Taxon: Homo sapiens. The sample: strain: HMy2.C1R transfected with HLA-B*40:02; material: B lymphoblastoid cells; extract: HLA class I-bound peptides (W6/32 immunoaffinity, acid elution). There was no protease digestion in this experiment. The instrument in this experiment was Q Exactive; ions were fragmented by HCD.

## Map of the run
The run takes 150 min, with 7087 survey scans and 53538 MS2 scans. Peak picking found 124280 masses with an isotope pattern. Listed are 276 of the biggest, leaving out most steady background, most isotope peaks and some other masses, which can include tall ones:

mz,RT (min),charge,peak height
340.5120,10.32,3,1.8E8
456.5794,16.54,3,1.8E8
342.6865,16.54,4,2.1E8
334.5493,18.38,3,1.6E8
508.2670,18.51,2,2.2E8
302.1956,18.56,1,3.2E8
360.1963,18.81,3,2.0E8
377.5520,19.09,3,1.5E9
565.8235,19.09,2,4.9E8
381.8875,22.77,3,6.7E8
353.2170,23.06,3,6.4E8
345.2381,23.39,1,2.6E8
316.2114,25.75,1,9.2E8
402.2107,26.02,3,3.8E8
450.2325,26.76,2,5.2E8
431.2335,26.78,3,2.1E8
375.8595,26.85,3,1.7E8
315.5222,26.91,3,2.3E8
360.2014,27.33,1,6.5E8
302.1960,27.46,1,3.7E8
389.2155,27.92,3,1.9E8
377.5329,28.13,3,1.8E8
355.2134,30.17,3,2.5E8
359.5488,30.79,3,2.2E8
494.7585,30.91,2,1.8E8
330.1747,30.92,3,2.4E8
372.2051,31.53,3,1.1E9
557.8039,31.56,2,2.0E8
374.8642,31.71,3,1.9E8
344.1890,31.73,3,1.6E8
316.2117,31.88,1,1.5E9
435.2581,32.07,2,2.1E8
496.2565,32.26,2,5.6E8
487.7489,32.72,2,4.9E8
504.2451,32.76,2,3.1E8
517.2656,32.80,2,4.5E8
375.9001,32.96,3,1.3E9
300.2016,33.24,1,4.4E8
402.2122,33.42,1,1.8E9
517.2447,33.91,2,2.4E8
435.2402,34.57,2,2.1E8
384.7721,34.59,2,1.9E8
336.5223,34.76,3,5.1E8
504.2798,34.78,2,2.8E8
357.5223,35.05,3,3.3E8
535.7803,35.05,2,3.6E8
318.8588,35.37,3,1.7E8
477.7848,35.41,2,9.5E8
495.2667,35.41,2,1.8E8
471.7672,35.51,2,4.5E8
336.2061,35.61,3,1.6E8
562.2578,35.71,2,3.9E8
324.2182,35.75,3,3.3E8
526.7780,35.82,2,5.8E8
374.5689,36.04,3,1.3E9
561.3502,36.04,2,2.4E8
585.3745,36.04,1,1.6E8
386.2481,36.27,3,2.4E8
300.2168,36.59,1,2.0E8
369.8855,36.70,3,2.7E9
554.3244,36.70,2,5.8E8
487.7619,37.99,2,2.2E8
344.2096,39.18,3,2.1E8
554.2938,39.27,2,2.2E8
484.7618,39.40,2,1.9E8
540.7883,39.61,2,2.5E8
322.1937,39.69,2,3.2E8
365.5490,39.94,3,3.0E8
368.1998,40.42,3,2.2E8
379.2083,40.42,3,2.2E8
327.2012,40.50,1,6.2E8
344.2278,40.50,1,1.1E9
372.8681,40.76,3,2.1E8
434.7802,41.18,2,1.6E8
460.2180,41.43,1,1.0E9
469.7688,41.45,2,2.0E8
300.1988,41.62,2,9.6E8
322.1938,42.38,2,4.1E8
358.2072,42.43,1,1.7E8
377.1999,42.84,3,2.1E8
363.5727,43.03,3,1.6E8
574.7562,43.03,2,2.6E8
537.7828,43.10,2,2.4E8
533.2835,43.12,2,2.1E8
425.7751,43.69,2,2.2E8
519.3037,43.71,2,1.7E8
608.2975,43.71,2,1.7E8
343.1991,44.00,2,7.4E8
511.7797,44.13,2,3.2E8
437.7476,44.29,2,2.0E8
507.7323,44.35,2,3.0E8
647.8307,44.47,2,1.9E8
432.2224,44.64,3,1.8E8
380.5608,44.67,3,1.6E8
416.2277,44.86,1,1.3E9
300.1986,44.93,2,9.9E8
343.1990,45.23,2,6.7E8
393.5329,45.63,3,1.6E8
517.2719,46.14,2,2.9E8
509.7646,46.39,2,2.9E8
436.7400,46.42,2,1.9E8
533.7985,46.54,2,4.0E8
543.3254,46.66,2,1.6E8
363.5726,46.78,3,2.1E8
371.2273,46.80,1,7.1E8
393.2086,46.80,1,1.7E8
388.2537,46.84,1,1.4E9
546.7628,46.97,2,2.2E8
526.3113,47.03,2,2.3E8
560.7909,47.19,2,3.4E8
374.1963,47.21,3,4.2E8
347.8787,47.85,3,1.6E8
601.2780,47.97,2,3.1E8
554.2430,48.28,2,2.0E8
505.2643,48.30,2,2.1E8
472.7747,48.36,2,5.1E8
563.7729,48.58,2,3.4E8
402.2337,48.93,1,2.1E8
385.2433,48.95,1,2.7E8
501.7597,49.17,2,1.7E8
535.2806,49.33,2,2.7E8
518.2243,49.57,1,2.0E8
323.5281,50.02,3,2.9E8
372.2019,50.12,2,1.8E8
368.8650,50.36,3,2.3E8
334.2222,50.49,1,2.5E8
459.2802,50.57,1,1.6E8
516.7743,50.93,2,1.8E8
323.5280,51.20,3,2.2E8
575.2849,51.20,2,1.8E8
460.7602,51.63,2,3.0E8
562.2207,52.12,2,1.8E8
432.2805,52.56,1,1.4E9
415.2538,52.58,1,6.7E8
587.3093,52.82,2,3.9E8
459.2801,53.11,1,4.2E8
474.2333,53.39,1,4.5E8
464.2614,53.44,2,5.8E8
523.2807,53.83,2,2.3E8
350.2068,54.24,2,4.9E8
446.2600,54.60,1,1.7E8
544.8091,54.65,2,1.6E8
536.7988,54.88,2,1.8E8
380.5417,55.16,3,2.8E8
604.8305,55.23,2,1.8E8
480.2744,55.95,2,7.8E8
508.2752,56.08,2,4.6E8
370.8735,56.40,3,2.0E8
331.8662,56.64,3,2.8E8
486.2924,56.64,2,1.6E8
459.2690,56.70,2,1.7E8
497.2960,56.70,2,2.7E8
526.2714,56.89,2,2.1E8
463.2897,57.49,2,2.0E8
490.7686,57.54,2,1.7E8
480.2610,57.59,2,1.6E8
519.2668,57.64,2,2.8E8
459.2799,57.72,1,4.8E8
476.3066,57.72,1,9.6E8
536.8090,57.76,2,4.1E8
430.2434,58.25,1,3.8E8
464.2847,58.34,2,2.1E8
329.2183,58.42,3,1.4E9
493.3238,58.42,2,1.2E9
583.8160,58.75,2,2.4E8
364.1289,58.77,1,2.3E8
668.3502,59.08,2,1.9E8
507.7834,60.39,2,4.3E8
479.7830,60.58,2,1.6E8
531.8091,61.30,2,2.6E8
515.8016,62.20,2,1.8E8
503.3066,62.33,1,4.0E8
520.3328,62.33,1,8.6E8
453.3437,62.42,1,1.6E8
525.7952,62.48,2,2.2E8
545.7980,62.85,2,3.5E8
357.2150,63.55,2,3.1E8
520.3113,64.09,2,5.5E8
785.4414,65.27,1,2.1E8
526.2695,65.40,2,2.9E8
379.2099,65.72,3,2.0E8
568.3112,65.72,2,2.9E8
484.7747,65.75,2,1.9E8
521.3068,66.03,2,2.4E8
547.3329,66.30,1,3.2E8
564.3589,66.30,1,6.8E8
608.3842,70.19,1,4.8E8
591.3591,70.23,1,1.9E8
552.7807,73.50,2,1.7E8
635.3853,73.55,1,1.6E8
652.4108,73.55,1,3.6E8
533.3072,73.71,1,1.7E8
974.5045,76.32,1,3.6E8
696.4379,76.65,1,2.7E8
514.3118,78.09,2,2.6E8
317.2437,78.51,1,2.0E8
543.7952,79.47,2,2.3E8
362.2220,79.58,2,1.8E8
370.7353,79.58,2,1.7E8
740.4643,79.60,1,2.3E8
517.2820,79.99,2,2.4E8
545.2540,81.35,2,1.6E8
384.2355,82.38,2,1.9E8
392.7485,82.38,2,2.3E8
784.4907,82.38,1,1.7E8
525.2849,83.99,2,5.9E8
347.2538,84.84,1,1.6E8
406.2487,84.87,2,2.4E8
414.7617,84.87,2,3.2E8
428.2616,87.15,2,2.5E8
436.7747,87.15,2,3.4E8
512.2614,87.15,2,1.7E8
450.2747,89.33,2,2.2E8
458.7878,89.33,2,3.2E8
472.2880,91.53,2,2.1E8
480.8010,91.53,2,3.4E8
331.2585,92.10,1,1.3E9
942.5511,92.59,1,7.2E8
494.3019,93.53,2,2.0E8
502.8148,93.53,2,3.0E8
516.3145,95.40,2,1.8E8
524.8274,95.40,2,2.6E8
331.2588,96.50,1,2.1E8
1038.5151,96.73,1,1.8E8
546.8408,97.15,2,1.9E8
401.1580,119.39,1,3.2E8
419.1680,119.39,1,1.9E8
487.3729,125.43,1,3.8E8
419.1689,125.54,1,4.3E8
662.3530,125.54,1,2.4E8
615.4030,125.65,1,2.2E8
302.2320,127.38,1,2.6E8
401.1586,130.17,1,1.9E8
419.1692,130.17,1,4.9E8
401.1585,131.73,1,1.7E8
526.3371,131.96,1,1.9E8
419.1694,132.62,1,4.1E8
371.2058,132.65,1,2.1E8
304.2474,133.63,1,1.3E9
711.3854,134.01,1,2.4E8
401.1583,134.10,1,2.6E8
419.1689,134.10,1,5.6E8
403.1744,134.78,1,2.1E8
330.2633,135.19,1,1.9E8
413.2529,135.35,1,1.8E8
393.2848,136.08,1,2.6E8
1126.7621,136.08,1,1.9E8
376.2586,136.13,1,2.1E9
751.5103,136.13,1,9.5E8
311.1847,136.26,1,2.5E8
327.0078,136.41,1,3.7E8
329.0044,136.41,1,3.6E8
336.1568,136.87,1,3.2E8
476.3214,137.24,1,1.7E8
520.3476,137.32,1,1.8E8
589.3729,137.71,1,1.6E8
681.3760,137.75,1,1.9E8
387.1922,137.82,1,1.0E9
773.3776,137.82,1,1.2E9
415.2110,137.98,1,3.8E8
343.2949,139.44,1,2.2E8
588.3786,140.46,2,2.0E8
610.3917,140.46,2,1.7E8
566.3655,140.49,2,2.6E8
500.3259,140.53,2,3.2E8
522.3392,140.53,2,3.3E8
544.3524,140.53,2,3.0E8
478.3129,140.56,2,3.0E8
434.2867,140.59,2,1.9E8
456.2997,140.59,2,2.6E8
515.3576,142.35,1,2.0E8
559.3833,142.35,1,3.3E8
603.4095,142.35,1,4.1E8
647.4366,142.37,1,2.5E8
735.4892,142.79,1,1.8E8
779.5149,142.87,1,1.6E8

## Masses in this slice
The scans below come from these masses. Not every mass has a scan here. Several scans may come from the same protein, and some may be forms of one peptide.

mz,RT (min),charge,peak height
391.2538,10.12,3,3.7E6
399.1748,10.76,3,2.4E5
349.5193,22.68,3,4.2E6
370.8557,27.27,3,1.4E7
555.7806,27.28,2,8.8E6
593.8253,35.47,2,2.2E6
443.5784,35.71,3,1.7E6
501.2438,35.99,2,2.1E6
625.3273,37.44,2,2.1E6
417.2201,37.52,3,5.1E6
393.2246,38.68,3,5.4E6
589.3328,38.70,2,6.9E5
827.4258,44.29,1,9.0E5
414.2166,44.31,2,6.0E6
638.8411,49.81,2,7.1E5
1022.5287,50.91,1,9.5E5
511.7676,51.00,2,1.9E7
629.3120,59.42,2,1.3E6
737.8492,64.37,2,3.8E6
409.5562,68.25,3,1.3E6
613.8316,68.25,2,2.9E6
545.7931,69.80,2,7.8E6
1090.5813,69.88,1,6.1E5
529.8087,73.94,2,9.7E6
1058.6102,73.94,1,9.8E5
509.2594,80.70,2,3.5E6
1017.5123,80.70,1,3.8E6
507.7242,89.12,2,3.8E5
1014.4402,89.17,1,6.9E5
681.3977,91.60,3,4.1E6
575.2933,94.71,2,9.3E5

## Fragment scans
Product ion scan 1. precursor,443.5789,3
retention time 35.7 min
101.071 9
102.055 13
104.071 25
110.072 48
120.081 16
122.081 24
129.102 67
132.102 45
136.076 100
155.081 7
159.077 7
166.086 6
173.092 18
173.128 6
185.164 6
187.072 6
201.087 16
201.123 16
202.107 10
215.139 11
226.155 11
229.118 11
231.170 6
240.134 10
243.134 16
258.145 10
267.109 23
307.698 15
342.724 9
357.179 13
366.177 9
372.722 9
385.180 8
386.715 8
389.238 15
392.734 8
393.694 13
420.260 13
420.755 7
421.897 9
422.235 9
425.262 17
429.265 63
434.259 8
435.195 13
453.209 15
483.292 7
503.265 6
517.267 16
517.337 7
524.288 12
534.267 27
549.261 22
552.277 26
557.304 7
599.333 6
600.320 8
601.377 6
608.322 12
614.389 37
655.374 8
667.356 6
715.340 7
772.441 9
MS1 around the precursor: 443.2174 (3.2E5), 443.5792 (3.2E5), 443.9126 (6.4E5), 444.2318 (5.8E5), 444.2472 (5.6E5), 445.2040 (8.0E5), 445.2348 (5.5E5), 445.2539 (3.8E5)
ID: HEVSVYPKKEL
Confidence: 0.99
Source protein: Suppressor of tumorigenicity 7 protein (ST7, Q9NRC1)
Marked peaks: 136.076 imm Y, 110.072 imm H, 132.102 y1, 614.389 y5, 534.267 b5-H2O, 552.277 b5, 267.109 b2, 243.134 y2-H2O, 307.698 y5++, 389.238 y3, 453.209 b4, 102.055 imm E, 435.195 b4-H2O, 366.177 b3, 483.292 int PKKE, 715.340 b6, 517.337 y4

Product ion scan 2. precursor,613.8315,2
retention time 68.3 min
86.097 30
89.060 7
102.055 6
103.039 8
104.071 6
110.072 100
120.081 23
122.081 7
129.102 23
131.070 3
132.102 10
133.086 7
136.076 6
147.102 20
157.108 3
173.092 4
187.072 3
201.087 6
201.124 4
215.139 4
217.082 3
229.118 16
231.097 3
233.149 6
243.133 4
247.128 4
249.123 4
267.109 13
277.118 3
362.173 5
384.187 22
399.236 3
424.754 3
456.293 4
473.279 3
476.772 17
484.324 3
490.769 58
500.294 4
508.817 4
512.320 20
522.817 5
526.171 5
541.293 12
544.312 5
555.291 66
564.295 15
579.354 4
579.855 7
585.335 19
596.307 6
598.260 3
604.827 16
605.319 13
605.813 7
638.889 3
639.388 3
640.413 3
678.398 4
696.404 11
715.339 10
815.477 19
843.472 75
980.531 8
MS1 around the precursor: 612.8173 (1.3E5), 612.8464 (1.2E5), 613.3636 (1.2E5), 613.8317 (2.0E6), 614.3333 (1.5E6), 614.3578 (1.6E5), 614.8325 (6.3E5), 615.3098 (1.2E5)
ID: RELLPSFHEV
Confidence: 0.99
Source protein: Suppressor of tumorigenicity 7 protein (ST7, Q9NRC1)
Marked peaks: 110.072 imm H, 843.472 b7, 555.291 b9++, 490.769 b8++, 86.097 imm L/I, 120.081 imm F, 384.187 y3, 512.320 b4, 815.477 a7, 229.118 y2-H2O, 604.827 precursor-H2O++, 267.109 int HE, 605.319 precursor-NH3++, 696.404 b6, 715.339 y6, 980.531 b8, 102.055 imm E, 243.133 int EL, 678.398 b6-H2O, 215.139 int EL-CO, 247.128 y2, 399.236 b3, 598.260 int PSFHE, 484.324 a4

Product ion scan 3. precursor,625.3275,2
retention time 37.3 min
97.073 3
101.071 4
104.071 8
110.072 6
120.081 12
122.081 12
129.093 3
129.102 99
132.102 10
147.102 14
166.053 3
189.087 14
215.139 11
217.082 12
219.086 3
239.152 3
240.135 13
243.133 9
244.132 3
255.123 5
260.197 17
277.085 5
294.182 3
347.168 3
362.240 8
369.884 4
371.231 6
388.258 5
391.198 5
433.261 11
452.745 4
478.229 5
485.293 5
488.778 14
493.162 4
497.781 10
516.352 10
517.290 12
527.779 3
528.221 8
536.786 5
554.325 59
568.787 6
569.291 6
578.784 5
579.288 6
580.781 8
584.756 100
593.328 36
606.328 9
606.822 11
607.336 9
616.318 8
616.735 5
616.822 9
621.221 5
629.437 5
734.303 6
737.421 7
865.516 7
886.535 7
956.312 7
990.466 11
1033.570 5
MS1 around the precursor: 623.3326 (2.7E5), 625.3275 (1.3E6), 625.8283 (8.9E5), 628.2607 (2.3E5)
ID: SEM(+15.99)EQLKQKL
Confidence: 0.98
Source protein: SHC SH2 domain-binding protein 1 (SHCBP1, Q8NEM2)
Marked peaks: 593.328 precursor-CH4SO++, 260.197 y2, 189.087 a2, 217.082 b2, 517.290 y8++, 990.466 b8, 516.352 y4, 132.102 y1, 616.822 precursor-NH3++, 616.318 precursor-H2O++, 886.535 y7, 734.303 b6, 371.231 y3-NH3, 388.258 y3, 621.221 b5, 1033.570 y8, 485.293 y8-CH4SO++, 629.437 y5, 493.162 b4, 101.071 imm Q

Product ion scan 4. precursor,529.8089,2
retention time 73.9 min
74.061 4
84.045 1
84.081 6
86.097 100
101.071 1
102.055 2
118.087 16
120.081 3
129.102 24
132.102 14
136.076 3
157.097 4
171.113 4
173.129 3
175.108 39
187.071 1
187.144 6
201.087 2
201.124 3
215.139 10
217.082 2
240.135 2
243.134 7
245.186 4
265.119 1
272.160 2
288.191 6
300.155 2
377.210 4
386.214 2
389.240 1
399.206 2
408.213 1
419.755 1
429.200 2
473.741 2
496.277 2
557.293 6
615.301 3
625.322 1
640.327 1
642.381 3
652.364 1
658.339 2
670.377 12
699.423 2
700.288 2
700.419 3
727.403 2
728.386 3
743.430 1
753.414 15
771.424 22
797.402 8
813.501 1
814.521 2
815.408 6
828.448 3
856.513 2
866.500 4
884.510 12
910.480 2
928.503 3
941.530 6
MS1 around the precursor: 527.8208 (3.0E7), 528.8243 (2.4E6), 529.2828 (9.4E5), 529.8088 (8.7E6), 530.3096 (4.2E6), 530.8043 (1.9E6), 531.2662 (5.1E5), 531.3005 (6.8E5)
ID: KEGELITIGV
Confidence: 0.99
Source protein: Transient receptor potential cation channel subfamily M member 2 (TRPM2, O94759)
Marked peaks: 86.097 imm L/I, 175.108 y2, 771.424 b7, 118.087 y1, 753.414 b7-H2O, 670.377 b6, 884.510 b8, 215.139 int IT, 243.134 int EL, 557.293 b5, 84.081 imm K-NH3, 941.530 b9, 288.191 y3, 187.144 int IT-CO, 866.500 b8-H2O, 157.097 y2-H2O, 377.210 b7-H2O++, 74.061 imm T, 171.113 int IG, 642.381 a6, 386.214 b7++, 102.055 imm E, 856.513 a8, 300.155 int GEL, 429.200 int EGEL, 272.160 int TIG, 240.135 b2-H2O, 389.240 y4, 84.045 imm E-H2O, 743.430 a7, 187.071 int EG, 652.364 b6-H2O

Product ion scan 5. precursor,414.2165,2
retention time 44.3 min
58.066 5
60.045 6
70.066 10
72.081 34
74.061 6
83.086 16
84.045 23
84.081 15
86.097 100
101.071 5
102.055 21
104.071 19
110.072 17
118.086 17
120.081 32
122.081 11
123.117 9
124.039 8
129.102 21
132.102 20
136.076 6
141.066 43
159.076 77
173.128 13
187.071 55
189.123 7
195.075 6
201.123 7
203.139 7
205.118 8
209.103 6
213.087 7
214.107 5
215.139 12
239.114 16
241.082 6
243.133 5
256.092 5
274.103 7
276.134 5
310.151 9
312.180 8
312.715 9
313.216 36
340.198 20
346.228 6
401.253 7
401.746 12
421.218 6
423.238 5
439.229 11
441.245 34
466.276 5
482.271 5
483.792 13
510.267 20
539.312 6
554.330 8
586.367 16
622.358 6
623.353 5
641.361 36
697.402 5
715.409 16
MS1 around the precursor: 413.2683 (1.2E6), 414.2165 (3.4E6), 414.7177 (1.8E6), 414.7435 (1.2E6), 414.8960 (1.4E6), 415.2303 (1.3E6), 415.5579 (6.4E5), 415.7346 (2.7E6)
ID: GESITHAL
Confidence: 0.99
Source protein: Adenylyl cyclase-associated protein 1 (CAP1, Q01518)
Marked peaks: 86.097 imm L/I, 159.076 a2, 187.071 b2, 641.361 y6, 441.245 y4, 84.045 imm E-H2O, 102.055 imm E, 132.102 y1, 340.198 y3, 110.072 imm H, 239.114 int TH, 173.128 int SI-CO, 215.139 int IT, 439.229 int SITH, 310.151 int THA, 554.330 y5, 312.180 y6-H2O++, 274.103 b3, 201.123 int SI, 203.139 y2, 74.061 imm T, 60.045 imm S, 209.103 int HA, 256.092 b3-H2O, 423.238 y4-H2O, 623.353 y6-H2O

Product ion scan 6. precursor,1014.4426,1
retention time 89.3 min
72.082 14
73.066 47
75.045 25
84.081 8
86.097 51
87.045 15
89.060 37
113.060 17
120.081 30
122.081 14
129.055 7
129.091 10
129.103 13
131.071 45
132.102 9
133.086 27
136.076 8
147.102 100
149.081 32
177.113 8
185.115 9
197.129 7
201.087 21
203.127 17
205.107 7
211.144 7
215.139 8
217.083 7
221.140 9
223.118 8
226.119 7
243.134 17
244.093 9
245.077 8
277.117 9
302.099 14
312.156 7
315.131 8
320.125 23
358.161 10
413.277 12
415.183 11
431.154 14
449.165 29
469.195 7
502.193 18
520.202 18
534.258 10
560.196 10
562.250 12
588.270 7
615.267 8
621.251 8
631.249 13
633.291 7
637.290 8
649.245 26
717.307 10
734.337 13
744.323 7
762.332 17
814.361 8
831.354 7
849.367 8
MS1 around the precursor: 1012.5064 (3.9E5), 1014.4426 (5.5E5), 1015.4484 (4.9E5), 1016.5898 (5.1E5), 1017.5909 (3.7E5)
ID: AEFGDELSF
Confidence: 0.99
Source protein: RelA-associated inhibitor (PPP1R13L, Q8WUF5)
Marked peaks: 86.097 imm L/I, 120.081 imm F, 449.165 int EFGD, 649.245 b6, 320.125 int FGD, 201.087 b2, 502.193 b5-H2O, 520.202 b5, 762.332 b7, 302.099 int GDE, 734.337 a7, 415.183 int GDEL, 358.161 int DEL, 814.361 y7, 621.251 a6, 849.367 b8, 831.354 b8-H2O, 744.323 b7-H2O

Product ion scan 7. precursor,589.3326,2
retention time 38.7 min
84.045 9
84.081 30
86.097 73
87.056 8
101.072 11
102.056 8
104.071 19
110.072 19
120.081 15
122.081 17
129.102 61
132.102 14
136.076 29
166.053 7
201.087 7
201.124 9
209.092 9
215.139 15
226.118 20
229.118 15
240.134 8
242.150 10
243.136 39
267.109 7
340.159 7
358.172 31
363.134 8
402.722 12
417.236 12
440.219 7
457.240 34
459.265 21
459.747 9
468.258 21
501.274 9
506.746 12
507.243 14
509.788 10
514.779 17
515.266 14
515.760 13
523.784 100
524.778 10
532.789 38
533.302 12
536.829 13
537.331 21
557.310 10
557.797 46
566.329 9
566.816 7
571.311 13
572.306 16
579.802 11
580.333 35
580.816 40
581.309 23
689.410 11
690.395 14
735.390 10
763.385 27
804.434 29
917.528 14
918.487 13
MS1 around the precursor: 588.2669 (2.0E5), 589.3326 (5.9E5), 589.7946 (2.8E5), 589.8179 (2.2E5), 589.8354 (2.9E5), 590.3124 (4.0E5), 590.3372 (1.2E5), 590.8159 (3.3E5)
ID: FERKKDLEL
Confidence: 0.95
Source protein: Zinc finger protein 516 (ZNF516, Q92618)
Marked peaks: 523.784 b8++, 86.097 imm L/I, 580.816 precursor-NH3++, 243.136 y2-H2O, 580.333 precursor-H2O++, 84.081 imm K-NH3, 804.434 b6, 459.265 b7++, 514.779 b8-H2O++, 120.081 imm F, 132.102 y1, 515.266 b8-NH3++, 917.528 b7, 402.722 b6++, 689.410 b5, 84.045 imm E-H2O, 102.056 imm E

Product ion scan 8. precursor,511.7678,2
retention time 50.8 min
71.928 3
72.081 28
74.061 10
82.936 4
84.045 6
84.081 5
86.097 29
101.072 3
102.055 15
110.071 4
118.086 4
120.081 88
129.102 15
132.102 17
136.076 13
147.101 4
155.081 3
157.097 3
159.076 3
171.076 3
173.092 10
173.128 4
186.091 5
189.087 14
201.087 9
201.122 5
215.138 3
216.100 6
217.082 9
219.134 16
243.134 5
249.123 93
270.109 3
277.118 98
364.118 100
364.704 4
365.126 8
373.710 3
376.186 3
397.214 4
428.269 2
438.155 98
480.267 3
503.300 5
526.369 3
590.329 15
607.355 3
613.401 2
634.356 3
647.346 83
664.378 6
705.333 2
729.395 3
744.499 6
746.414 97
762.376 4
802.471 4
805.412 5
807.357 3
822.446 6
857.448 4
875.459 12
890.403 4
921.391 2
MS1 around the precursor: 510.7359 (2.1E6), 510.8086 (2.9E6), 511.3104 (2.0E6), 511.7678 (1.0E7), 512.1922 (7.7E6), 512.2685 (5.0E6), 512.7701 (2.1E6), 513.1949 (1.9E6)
ID: FEVGSSRQL
Confidence: 0.99
Source protein: Anamorsin (CIAPIN1, Q6FI81)
Marked peaks: 277.118 b2, 746.414 y7, 249.123 a2, 120.081 imm F, 647.346 y6, 86.097 imm L/I, 72.081 imm V, 132.102 y1, 590.329 y5, 129.102 int VG-CO, 102.055 imm E, 875.459 y8, 84.045 imm E-H2O, 243.134 y2-NH3, 364.704 y7-H2O++, 857.448 y8-H2O, 157.097 int VG, 373.710 y7++, 729.395 y7-NH3, 376.186 b3, 101.072 imm Q

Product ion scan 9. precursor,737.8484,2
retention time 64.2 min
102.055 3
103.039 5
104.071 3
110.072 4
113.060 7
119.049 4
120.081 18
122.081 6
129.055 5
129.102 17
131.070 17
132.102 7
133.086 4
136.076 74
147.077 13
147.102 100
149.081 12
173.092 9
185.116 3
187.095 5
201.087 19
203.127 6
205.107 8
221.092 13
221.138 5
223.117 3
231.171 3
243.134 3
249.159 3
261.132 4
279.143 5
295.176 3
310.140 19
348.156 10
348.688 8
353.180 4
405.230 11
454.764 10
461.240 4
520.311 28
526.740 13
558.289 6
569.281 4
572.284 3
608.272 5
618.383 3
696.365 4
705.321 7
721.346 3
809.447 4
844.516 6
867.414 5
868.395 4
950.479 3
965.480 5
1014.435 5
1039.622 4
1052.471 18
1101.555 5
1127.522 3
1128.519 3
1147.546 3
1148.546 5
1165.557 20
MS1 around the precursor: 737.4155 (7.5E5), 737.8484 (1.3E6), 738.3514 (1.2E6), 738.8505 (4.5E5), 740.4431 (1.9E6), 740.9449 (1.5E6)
ID: AEFLM(+15.99)KNSDLYGA
Confidence: 0.99
Source protein: SHC SH2 domain-binding protein 1 (SHCBP1, Q8NEM2)
Marked peaks: 136.076 imm Y, 1165.557 b10, 310.140 y3, 201.087 b2, 1052.471 b9, 120.081 imm F, 147.077 y2, 526.740 b9++, 348.156 b3, 173.092 a2, 1101.555 b10-CH4SO, 867.414 y8, 608.272 b5, 461.240 b4, 102.055 imm E, 1147.546 b10-H2O

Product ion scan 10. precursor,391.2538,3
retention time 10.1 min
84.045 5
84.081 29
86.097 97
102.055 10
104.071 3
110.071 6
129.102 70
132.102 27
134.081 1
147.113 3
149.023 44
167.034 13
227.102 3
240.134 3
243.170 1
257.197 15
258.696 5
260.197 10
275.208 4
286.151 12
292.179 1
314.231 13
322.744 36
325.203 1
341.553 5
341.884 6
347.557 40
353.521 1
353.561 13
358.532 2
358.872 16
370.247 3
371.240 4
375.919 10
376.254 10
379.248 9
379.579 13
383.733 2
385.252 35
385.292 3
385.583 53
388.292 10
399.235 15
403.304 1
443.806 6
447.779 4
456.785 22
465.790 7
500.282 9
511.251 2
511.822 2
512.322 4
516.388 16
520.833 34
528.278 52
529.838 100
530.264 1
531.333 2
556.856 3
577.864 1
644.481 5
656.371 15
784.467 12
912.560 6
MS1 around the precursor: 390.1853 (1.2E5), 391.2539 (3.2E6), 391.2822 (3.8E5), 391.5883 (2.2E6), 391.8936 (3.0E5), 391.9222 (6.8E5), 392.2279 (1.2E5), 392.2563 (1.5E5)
ID: RELEKKKKL
Confidence: 0.90
Source protein: Centriolin (CNTRL, Q7Z7A1)
Marked peaks: 86.097 imm L/I, 385.583 precursor-NH3+++, 528.278 b4, 322.744 y5++, 385.252 precursor-H2O+++, 520.833 b8++, 84.081 imm K-NH3, 132.102 y1, 456.785 b7++, 516.388 y4, 257.197 int KK, 399.235 b3, 656.371 b5, 314.231 y5-NH3++, 784.467 b6, 286.151 b2, 260.197 y2, 388.292 y3, 102.055 imm E, 500.282 a4, 912.560 b7, 443.806 y7++, 644.481 y5, 258.696 y4++, 84.045 imm E-H2O, 512.322 b8-NH3++, 447.779 b7-H2O++, 371.240 a3, 385.292 int KKK, 383.733 b6-H2O++, 511.822 b8-H2O++, 511.251 b4-NH3, 243.170 y2-NH3

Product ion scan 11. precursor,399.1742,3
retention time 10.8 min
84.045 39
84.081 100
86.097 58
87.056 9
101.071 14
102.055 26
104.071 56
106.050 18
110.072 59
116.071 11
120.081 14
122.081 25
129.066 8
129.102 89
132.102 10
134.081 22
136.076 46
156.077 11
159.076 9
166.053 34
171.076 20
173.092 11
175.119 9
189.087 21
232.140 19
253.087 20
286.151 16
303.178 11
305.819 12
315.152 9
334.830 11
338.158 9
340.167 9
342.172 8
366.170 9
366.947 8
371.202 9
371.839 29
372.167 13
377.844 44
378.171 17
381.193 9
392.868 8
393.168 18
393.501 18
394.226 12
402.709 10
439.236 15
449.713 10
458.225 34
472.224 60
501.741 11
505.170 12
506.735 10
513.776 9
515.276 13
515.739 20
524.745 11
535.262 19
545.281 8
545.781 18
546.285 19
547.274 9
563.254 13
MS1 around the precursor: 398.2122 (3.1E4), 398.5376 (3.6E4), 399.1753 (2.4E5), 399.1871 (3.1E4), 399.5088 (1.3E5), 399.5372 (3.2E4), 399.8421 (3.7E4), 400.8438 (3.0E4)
ID: RENYKDHSM(+15.99)
Confidence: 0.60
Close rivals: another sequence or form 0.40
Source protein: Little elongation complex subunit 2 (ICE2, Q659A1), if the peptide is right
Marked peaks: 84.081 imm K-NH3, 472.224 b7++, 110.072 imm H, 136.076 imm Y, 377.844 precursor-CH4SO+++, 84.045 imm E-H2O, 166.053 y1, 102.055 imm E, 189.087 y2-CH4SO, 515.739 b8++, 253.087 y2, 535.262 a4, 393.501 precursor-NH3+++, 393.168 precursor-H2O+++, 286.151 b2, 563.254 b4, 505.170 y4, 506.735 b8-H2O++, 87.056 imm N

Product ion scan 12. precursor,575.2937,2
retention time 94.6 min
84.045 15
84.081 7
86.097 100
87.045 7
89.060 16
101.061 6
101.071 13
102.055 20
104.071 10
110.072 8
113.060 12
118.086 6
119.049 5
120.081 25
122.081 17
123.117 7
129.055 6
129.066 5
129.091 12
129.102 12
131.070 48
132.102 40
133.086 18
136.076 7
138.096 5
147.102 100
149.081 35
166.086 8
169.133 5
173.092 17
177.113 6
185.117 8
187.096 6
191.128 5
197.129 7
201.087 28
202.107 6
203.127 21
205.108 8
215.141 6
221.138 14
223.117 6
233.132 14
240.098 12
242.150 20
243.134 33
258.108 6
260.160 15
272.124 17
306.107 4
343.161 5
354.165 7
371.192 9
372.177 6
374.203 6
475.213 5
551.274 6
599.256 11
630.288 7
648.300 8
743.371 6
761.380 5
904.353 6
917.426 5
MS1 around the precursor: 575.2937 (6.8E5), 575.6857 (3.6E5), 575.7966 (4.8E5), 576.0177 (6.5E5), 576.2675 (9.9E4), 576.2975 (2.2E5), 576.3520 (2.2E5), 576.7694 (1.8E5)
ID: AEAATGFLEQL
Confidence: 0.99
Source protein: Suppressor of tumorigenicity 7 protein (ST7, Q9NRC1)
Marked peaks: 86.097 imm L/I, 132.102 y1, 243.134 y2-NH3, 201.087 b2, 120.081 imm F, 242.150 y2-H2O, 102.055 imm E, 173.092 a2, 272.124 b3, 260.160 y2, 84.045 imm E-H2O, 101.071 imm Q, 371.192 y3-H2O, 648.300 b7, 630.288 b7-H2O, 372.177 y3-NH3, 743.371 b8-H2O, 343.161 b4, 761.380 b8

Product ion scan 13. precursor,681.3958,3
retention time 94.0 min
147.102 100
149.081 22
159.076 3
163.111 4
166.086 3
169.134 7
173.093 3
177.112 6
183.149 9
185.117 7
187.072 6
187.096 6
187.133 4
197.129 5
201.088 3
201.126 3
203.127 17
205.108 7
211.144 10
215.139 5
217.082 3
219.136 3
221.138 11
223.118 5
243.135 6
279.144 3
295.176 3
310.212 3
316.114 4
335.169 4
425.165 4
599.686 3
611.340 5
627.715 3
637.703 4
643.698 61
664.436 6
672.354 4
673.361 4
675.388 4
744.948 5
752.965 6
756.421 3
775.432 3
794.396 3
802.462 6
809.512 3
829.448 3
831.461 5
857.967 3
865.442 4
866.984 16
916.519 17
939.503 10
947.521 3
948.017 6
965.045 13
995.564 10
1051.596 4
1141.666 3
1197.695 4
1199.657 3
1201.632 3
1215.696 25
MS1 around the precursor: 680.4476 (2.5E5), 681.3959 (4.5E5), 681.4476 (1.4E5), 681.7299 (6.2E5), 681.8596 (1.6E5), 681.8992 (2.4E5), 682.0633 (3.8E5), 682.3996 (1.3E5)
ID: LPVEDKIRIIAQKIYGAD
Confidence: 0.99
Source protein: C-1-tetrahydrofolate synthase, cytoplasmic (MTHFD1, P11586)
Marked peaks: 643.698 y17+++, 916.519 y16++, 866.984 y15++, 965.045 y17++, 211.144 b2, 183.149 a2, 752.965 b13++, 187.072 y2-H2O, 802.462 y14++, 744.948 y13++, 675.388 precursor-H2O+++, 425.165 y4, 865.442 y8, 809.512 b14++, 310.212 b3

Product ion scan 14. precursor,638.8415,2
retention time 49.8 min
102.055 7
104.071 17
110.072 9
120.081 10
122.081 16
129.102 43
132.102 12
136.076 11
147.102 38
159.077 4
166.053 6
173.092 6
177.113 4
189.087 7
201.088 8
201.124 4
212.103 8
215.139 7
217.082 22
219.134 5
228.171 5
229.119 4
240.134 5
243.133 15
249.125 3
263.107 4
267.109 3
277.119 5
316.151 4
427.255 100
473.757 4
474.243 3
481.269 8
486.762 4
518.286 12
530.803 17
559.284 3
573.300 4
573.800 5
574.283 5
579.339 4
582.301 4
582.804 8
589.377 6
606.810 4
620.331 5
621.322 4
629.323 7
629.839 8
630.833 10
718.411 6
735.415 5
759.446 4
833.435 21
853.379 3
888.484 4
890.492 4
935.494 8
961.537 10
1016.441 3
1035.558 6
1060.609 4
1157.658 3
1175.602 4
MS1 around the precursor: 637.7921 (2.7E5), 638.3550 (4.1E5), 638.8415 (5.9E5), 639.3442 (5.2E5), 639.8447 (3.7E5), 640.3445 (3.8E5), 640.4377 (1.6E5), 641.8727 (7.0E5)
ID: SEVKDEIRTSL
Confidence: 0.99
Source protein: Centriolin (CNTRL, Q7Z7A1)
Marked peaks: 217.082 b2, 833.435 y7, 530.803 y9++, 132.102 y1, 961.537 y8, 629.839 precursor-H2O++, 481.269 y8++, 189.087 a2, 102.055 imm E, 589.377 y5, 718.411 y6, 219.134 y2, 573.800 b10++ 13C, 1060.609 y9, 316.151 b3, 201.124 y2-H2O, 573.300 b10++

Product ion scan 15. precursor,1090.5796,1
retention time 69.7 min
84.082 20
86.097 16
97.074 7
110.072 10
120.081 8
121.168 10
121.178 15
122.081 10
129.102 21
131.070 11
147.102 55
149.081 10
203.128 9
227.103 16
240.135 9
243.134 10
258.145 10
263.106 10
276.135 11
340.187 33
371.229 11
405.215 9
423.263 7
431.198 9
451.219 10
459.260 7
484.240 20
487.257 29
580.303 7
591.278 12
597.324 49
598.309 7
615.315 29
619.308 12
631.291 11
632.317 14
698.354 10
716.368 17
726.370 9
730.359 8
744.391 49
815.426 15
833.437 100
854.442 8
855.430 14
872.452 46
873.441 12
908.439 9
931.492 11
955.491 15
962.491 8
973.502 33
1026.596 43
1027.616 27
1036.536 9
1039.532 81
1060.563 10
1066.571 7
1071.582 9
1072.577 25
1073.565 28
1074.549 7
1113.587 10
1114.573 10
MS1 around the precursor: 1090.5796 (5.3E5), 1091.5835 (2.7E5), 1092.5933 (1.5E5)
ID: KEPELFQTV
Confidence: 0.99
Source protein: EH domain-containing protein 1 (EHD1, Q9H4M9)
Marked peaks: 833.437 y7, 597.324 b5, 744.391 b6, 872.452 b7, 973.502 b8, 340.187 int PEL, 615.315 int PELFQ, 487.257 int PELF, 1072.577 precursor-H2O, 84.082 imm K-NH3, 484.240 b4, 86.097 imm L/I, 955.491 b8-H2O, 815.426 y7-H2O, 855.430 b7-NH3, 258.145 b2, 854.442 b7-H2O, 120.081 imm F, 962.491 y8, 580.303 b5-NH3

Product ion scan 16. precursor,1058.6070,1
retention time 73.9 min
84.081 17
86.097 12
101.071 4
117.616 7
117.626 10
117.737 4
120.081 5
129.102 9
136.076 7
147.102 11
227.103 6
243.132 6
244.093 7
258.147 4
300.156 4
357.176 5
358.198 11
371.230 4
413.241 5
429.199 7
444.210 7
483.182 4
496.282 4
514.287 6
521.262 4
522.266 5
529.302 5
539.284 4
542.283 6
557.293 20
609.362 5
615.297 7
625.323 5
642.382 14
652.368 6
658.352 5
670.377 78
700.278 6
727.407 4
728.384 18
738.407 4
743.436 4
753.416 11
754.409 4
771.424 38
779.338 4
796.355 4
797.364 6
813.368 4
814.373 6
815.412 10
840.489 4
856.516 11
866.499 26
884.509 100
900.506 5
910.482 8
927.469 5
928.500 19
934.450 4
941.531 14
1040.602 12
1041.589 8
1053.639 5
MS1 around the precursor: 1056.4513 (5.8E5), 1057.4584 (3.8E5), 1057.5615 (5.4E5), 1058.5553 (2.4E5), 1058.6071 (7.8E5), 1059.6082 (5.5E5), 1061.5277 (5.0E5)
Same neutral mass as scan 4, at another charge and at about the same time. Recurring here: that scan's b5, b6, b7, b8 and b9.
ID: KEGELITIGV
Confidence: 0.99
Source protein: Transient receptor potential cation channel subfamily M member 2 (TRPM2, O94759)
Marked peaks: 884.509 b8, 670.377 b6, 771.424 b7, 866.499 b8-H2O, 557.293 b5, 84.081 imm K-NH3, 941.531 b9, 642.382 a6, 86.097 imm L/I, 1040.602 precursor-H2O, 856.516 a8, 753.416 b7-H2O, 1041.589 precursor-NH3, 444.210 b4, 429.199 int EGEL, 243.132 int EL, 652.368 b6-H2O, 413.241 int GELI, 529.302 a5, 539.284 b5-H2O, 258.147 b2, 371.230 y4-H2O, 300.156 int GEL

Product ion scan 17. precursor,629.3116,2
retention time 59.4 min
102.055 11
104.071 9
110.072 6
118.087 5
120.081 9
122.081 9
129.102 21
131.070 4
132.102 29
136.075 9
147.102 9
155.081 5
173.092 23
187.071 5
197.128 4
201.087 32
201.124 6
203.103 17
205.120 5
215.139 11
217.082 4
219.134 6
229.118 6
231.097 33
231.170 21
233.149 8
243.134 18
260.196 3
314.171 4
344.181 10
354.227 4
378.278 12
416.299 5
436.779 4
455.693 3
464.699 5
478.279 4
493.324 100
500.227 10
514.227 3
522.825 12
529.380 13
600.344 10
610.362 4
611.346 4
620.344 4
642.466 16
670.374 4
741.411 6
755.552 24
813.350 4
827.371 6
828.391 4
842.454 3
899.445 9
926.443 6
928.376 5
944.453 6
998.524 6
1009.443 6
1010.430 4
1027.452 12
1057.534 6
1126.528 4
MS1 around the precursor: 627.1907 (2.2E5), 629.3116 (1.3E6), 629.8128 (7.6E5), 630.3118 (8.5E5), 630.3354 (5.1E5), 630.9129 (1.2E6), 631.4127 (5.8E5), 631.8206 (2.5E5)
ID: AELNM(+15.99)DHTVVL
Confidence: 0.85
Close rivals: another sequence or form 0.15
Source protein: Vacuolar-sorting protein SNF8 (SNF8, Q96H20)
Marked peaks: 201.087 b2, 132.102 y1, 173.092 a2, 231.170 y2, 1027.452 b9, 102.055 imm E, 1057.534 y9, 944.453 y8, 110.072 imm H, 926.443 y8-H2O, 1009.443 b9-H2O, 464.699 b8++, 928.376 b8, 1126.528 b10, 314.171 b3, 1010.430 b9-NH3, 514.227 b9++, 455.693 b8-H2O++

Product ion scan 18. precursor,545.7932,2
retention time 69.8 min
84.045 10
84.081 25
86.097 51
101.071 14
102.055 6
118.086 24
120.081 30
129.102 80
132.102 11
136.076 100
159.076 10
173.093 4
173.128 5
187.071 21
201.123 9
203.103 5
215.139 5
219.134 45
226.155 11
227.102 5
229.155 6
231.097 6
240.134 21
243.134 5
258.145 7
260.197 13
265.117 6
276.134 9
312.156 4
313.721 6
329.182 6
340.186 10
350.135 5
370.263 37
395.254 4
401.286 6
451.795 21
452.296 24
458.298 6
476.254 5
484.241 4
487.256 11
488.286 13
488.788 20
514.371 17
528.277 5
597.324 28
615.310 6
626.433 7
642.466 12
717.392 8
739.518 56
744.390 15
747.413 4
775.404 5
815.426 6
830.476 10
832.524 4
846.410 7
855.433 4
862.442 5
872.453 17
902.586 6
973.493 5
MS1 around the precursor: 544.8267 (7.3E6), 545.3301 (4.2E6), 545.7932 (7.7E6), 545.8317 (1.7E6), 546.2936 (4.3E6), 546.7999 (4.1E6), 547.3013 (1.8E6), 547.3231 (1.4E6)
The same neutral mass as scan 15, at another charge and at about the same time. Recurring here: that scan's b2, b4, b5, b6, b7 and b8.
ID: KEPELFQTV
Confidence: 0.99
Source protein: EH domain-containing protein 1 (EHD1, Q9H4M9)
Marked peaks: 86.097 imm L/I, 219.134 y2, 120.081 imm F, 597.324 b5, 84.081 imm K-NH3, 118.086 y1, 240.134 b2-H2O, 872.453 b7, 744.390 b6, 101.071 imm Q, 487.256 b8++, 340.186 int PEL, 84.045 imm E-H2O, 201.123 y2-H2O, 258.145 b2, 329.182 y3-H2O, 815.426 y7-H2O, 102.055 imm E, 973.493 b8, 476.254 y4-H2O, 855.433 b7-NH3, 484.241 b4
Likely interfering peptide: GEYPKLLRL, charge 2, m/z 544.83; its peaks: 132.102 y1, 187.071 b2, 350.135 b3, 401.286 y3, 514.371 y4, 642.466 y5, 739.518 y6, 902.586 y7

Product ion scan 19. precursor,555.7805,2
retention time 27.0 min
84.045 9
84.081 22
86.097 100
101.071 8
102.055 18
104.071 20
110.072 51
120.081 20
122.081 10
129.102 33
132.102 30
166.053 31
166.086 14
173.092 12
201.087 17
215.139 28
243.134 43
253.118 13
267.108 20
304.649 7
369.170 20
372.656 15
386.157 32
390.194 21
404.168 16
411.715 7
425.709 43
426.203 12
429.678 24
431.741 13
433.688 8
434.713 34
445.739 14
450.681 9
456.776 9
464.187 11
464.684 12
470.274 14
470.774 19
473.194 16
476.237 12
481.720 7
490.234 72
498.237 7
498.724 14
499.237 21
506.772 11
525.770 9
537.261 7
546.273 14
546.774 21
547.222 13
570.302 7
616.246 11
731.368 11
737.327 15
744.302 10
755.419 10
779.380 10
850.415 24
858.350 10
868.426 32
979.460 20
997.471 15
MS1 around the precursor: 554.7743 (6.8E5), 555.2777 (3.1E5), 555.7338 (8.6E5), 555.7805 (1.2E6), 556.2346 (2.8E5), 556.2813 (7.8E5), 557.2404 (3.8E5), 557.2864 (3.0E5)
ID: IEHRNEAEL
Confidence: 0.99
Source protein: Vacuolar protein sorting-associated protein 16 homolog (VPS16, Q9H269)
Marked peaks: 86.097 imm L/I, 490.234 b8++, 110.072 imm H, 425.709 b7++, 243.134 b2, 434.713 y7++, 868.426 y7, 132.102 y1, 215.139 a2, 850.415 b7, 546.774 precursor-H2O++, 390.194 b6++, 499.237 y8++, 979.460 b8, 102.055 imm E, 201.087 int EA, 997.471 y8, 173.092 int EA-CO, 426.203 y7-NH3++, 731.368 y6, 779.380 b6, 84.045 imm E-H2O, 481.720 b8-NH3++
Likely interfering peptide: HEHPDQNSF, charge 2, m/z 555.73; its peaks: 166.086 y1, 253.118 y2, 267.108 b2, 404.168 b3, 616.246 b5, 744.302 b6, 858.350 b7

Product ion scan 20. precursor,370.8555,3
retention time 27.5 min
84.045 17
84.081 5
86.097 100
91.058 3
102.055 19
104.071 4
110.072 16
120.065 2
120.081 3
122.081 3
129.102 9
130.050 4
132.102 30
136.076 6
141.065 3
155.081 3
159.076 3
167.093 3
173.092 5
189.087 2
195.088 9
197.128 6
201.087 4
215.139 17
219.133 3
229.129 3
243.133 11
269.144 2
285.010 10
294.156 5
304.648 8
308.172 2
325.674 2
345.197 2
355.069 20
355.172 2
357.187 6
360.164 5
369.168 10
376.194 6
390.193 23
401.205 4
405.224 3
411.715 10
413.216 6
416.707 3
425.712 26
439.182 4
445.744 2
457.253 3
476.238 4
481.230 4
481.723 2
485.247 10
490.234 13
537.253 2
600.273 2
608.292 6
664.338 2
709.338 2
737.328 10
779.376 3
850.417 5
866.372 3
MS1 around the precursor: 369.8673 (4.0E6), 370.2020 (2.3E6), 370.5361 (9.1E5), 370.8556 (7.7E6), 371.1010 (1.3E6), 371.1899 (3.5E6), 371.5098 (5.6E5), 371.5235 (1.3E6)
Same neutral mass as scan 19, in a different charge state and at about the same time. Shared peaks include scan 19's b2, b6, b6++, b7, b7++, b8++ and y1.
ID: IEHRNEAEL
Confidence: 0.99
Source protein: Vacuolar protein sorting-associated protein 16 homolog (VPS16, Q9H269)
Marked peaks: 86.097 imm L/I, 132.102 y1, 425.712 b7++, 390.193 b6++, 102.055 imm E, 84.045 imm E-H2O, 215.139 a2, 110.072 imm H, 490.234 b8++, 243.133 b2, 357.187 y6-H2O++, 173.092 int EA-CO, 850.417 b7, 201.087 int EA, 481.230 b8-H2O++, 779.376 b6, 416.707 b7-H2O++, 537.253 int EHRN, 325.674 b5++, 481.723 b8-NH3++

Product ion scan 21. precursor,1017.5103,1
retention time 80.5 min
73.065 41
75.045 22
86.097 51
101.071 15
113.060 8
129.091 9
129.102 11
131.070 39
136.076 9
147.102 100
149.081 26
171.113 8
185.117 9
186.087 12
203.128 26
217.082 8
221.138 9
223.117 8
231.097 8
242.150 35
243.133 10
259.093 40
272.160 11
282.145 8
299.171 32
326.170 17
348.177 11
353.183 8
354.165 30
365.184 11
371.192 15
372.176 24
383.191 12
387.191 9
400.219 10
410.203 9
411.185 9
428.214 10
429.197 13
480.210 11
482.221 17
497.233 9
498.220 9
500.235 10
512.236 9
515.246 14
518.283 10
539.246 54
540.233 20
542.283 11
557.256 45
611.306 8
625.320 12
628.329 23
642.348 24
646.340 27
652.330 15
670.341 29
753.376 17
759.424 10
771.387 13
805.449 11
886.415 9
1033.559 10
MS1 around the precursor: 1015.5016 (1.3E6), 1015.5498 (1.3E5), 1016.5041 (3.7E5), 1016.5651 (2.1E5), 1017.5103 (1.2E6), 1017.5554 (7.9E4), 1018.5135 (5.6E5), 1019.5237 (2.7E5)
ID: EEIQGLTDL
Confidence: 0.99
Source protein: Centriolin (CNTRL, Q7Z7A1)
Marked peaks: 539.246 b5-H2O, 86.097 imm L/I, 557.256 b5, 259.093 b2, 299.171 int IQG, 670.341 b6, 646.340 y6, 372.176 b3, 642.348 a6, 628.329 y6-H2O, 540.233 b5-NH3, 482.221 b4-H2O, 753.376 b7-H2O, 371.192 int EIQ, 652.330 b6-H2O, 101.071 imm Q, 771.387 b7, 348.177 y3, 272.160 int GLT, 400.219 int QGLT, 518.283 y5, 428.214 int EIQG, 759.424 y7, 500.235 b4, 886.415 b8, 231.097 a2, 353.183 int EIQ-H2O

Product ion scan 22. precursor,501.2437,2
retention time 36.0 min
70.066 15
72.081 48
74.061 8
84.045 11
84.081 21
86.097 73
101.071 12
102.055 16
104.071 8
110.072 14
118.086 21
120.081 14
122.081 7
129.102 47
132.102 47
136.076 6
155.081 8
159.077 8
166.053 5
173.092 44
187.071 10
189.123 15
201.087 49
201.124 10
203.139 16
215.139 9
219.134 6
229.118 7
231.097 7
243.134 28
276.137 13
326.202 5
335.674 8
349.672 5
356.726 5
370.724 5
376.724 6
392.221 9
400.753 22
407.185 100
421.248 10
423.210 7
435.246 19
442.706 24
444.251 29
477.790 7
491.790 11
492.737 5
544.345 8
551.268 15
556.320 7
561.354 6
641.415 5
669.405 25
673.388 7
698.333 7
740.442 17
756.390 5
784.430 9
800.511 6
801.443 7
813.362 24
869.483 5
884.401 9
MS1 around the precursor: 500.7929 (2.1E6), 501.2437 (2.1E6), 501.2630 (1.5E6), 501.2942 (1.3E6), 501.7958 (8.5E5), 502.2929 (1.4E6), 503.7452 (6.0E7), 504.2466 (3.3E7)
ID: REHGAFDAV
Confidence: 0.99
Source protein: C-1-tetrahydrofolate synthase, cytoplasmic (MTHFD1, P11586)
Marked peaks: 407.185 b7++, 72.081 imm V, 442.706 b8++, 813.362 b7, 118.086 y1, 102.055 imm E, 189.123 y2, 551.268 b5, 110.072 imm H, 120.081 imm F, 276.137 b5++, 84.045 imm E-H2O, 884.401 b8, 423.210 b3, 698.333 b6, 349.672 b6++

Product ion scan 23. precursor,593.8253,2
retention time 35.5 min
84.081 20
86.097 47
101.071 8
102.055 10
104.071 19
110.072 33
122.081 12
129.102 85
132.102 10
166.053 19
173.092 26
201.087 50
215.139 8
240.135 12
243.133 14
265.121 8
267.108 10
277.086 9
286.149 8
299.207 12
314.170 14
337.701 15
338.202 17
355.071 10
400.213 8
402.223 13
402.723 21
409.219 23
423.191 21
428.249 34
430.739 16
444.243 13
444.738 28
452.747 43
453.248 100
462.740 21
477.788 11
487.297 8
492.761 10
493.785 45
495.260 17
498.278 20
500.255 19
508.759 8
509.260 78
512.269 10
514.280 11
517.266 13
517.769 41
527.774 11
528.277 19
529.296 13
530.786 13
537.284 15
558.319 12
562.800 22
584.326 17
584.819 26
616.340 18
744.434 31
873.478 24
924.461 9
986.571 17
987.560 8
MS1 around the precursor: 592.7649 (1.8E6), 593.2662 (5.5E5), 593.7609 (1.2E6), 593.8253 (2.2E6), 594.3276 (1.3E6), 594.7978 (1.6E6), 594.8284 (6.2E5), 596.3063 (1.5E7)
ID: AELEKERQAL
Confidence: 0.99
Source protein: Centriolin (CNTRL, Q7Z7A1)
Marked peaks: 201.087 b2, 86.097 imm L/I, 493.785 y8++, 744.434 y6, 584.819 precursor-H2O++, 173.092 a2, 873.478 y7, 84.081 imm K-NH3, 528.277 b9++, 616.340 y5, 986.571 y8, 314.170 b3, 492.761 b8++, 102.055 imm E, 132.102 y1, 487.297 y4, 101.071 imm Q

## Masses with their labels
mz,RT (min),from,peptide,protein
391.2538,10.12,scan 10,RELEKKKKL,CNTRL
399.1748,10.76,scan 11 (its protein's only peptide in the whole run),RENYKDHSM(+15.99) (uncertain),"ICE2, if the peptide is right (rests on one peptide)"
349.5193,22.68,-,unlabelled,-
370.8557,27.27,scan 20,IEHRNEAEL,VPS16
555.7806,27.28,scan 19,IEHRNEAEL,VPS16
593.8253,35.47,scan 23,AELEKERQAL,CNTRL
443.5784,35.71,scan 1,HEVSVYPKKEL,ST7
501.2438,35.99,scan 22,REHGAFDAV,MTHFD1
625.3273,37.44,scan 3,SEM(+15.99)EQLKQKL,SHCBP1
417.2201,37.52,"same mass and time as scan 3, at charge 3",SEM(+15.99)EQLKQKL,SHCBP1
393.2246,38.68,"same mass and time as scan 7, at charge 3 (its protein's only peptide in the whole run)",FERKKDLEL,ZNF516 (rests on one peptide)
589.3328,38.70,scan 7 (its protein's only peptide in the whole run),FERKKDLEL,ZNF516 (rests on one peptide)
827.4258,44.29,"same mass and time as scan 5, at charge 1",GESITHAL,CAP1
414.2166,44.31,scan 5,GESITHAL,CAP1
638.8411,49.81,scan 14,SEVKDEIRTSL,CNTRL
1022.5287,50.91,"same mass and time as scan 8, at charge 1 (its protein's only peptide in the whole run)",FEVGSSRQL,CIAPIN1 (rests on one peptide)
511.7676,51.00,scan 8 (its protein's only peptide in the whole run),FEVGSSRQL,CIAPIN1 (rests on one peptide)
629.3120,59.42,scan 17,AELNM(+15.99)DHTVVL,SNF8
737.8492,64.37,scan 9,AEFLM(+15.99)KNSDLYGA,SHCBP1
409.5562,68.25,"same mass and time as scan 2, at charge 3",RELLPSFHEV,ST7
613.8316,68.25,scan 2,RELLPSFHEV,ST7
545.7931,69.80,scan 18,KEPELFQTV,EHD1
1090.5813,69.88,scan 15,KEPELFQTV,EHD1
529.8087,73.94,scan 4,KEGELITIGV,TRPM2
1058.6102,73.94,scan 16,KEGELITIGV,TRPM2
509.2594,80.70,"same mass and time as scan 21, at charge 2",EEIQGLTDL,CNTRL
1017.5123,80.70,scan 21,EEIQGLTDL,CNTRL
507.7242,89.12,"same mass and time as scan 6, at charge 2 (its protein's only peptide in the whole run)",AEFGDELSF,PPP1R13L (rests on one peptide)
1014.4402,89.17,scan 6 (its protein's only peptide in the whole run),AEFGDELSF,PPP1R13L (rests on one peptide)
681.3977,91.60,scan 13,LPVEDKIRIIAQKIYGAD,MTHFD1
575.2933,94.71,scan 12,AEAATGFLEQL,ST7

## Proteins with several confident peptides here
- Scans 1, 2 and 12: 3 peptides of Suppressor of tumorigenicity 7 protein (ST7, Q9NRC1). These scans cover residues 2-12 and 495-512 of its 585 residues.
- Scans 3 and 9: 2 peptides of SHC SH2 domain-binding protein 1 (SHCBP1, Q8NEM2). These scans cover residues 290-299 and 475-487 of its 672 residues.
- Scans 10, 14, 21 and 23: 4 peptides of Centriolin (CNTRL, Q7Z7A1). These scans cover residues 742-751, 927-935, 952-960 and 2162-2172 of its 2325 residues.
- Scans 13 and 22: 2 peptides of C-1-tetrahydrofolate synthase, cytoplasmic (MTHFD1, P11586). These scans cover residues 775-783 and 820-837 of its 935 residues.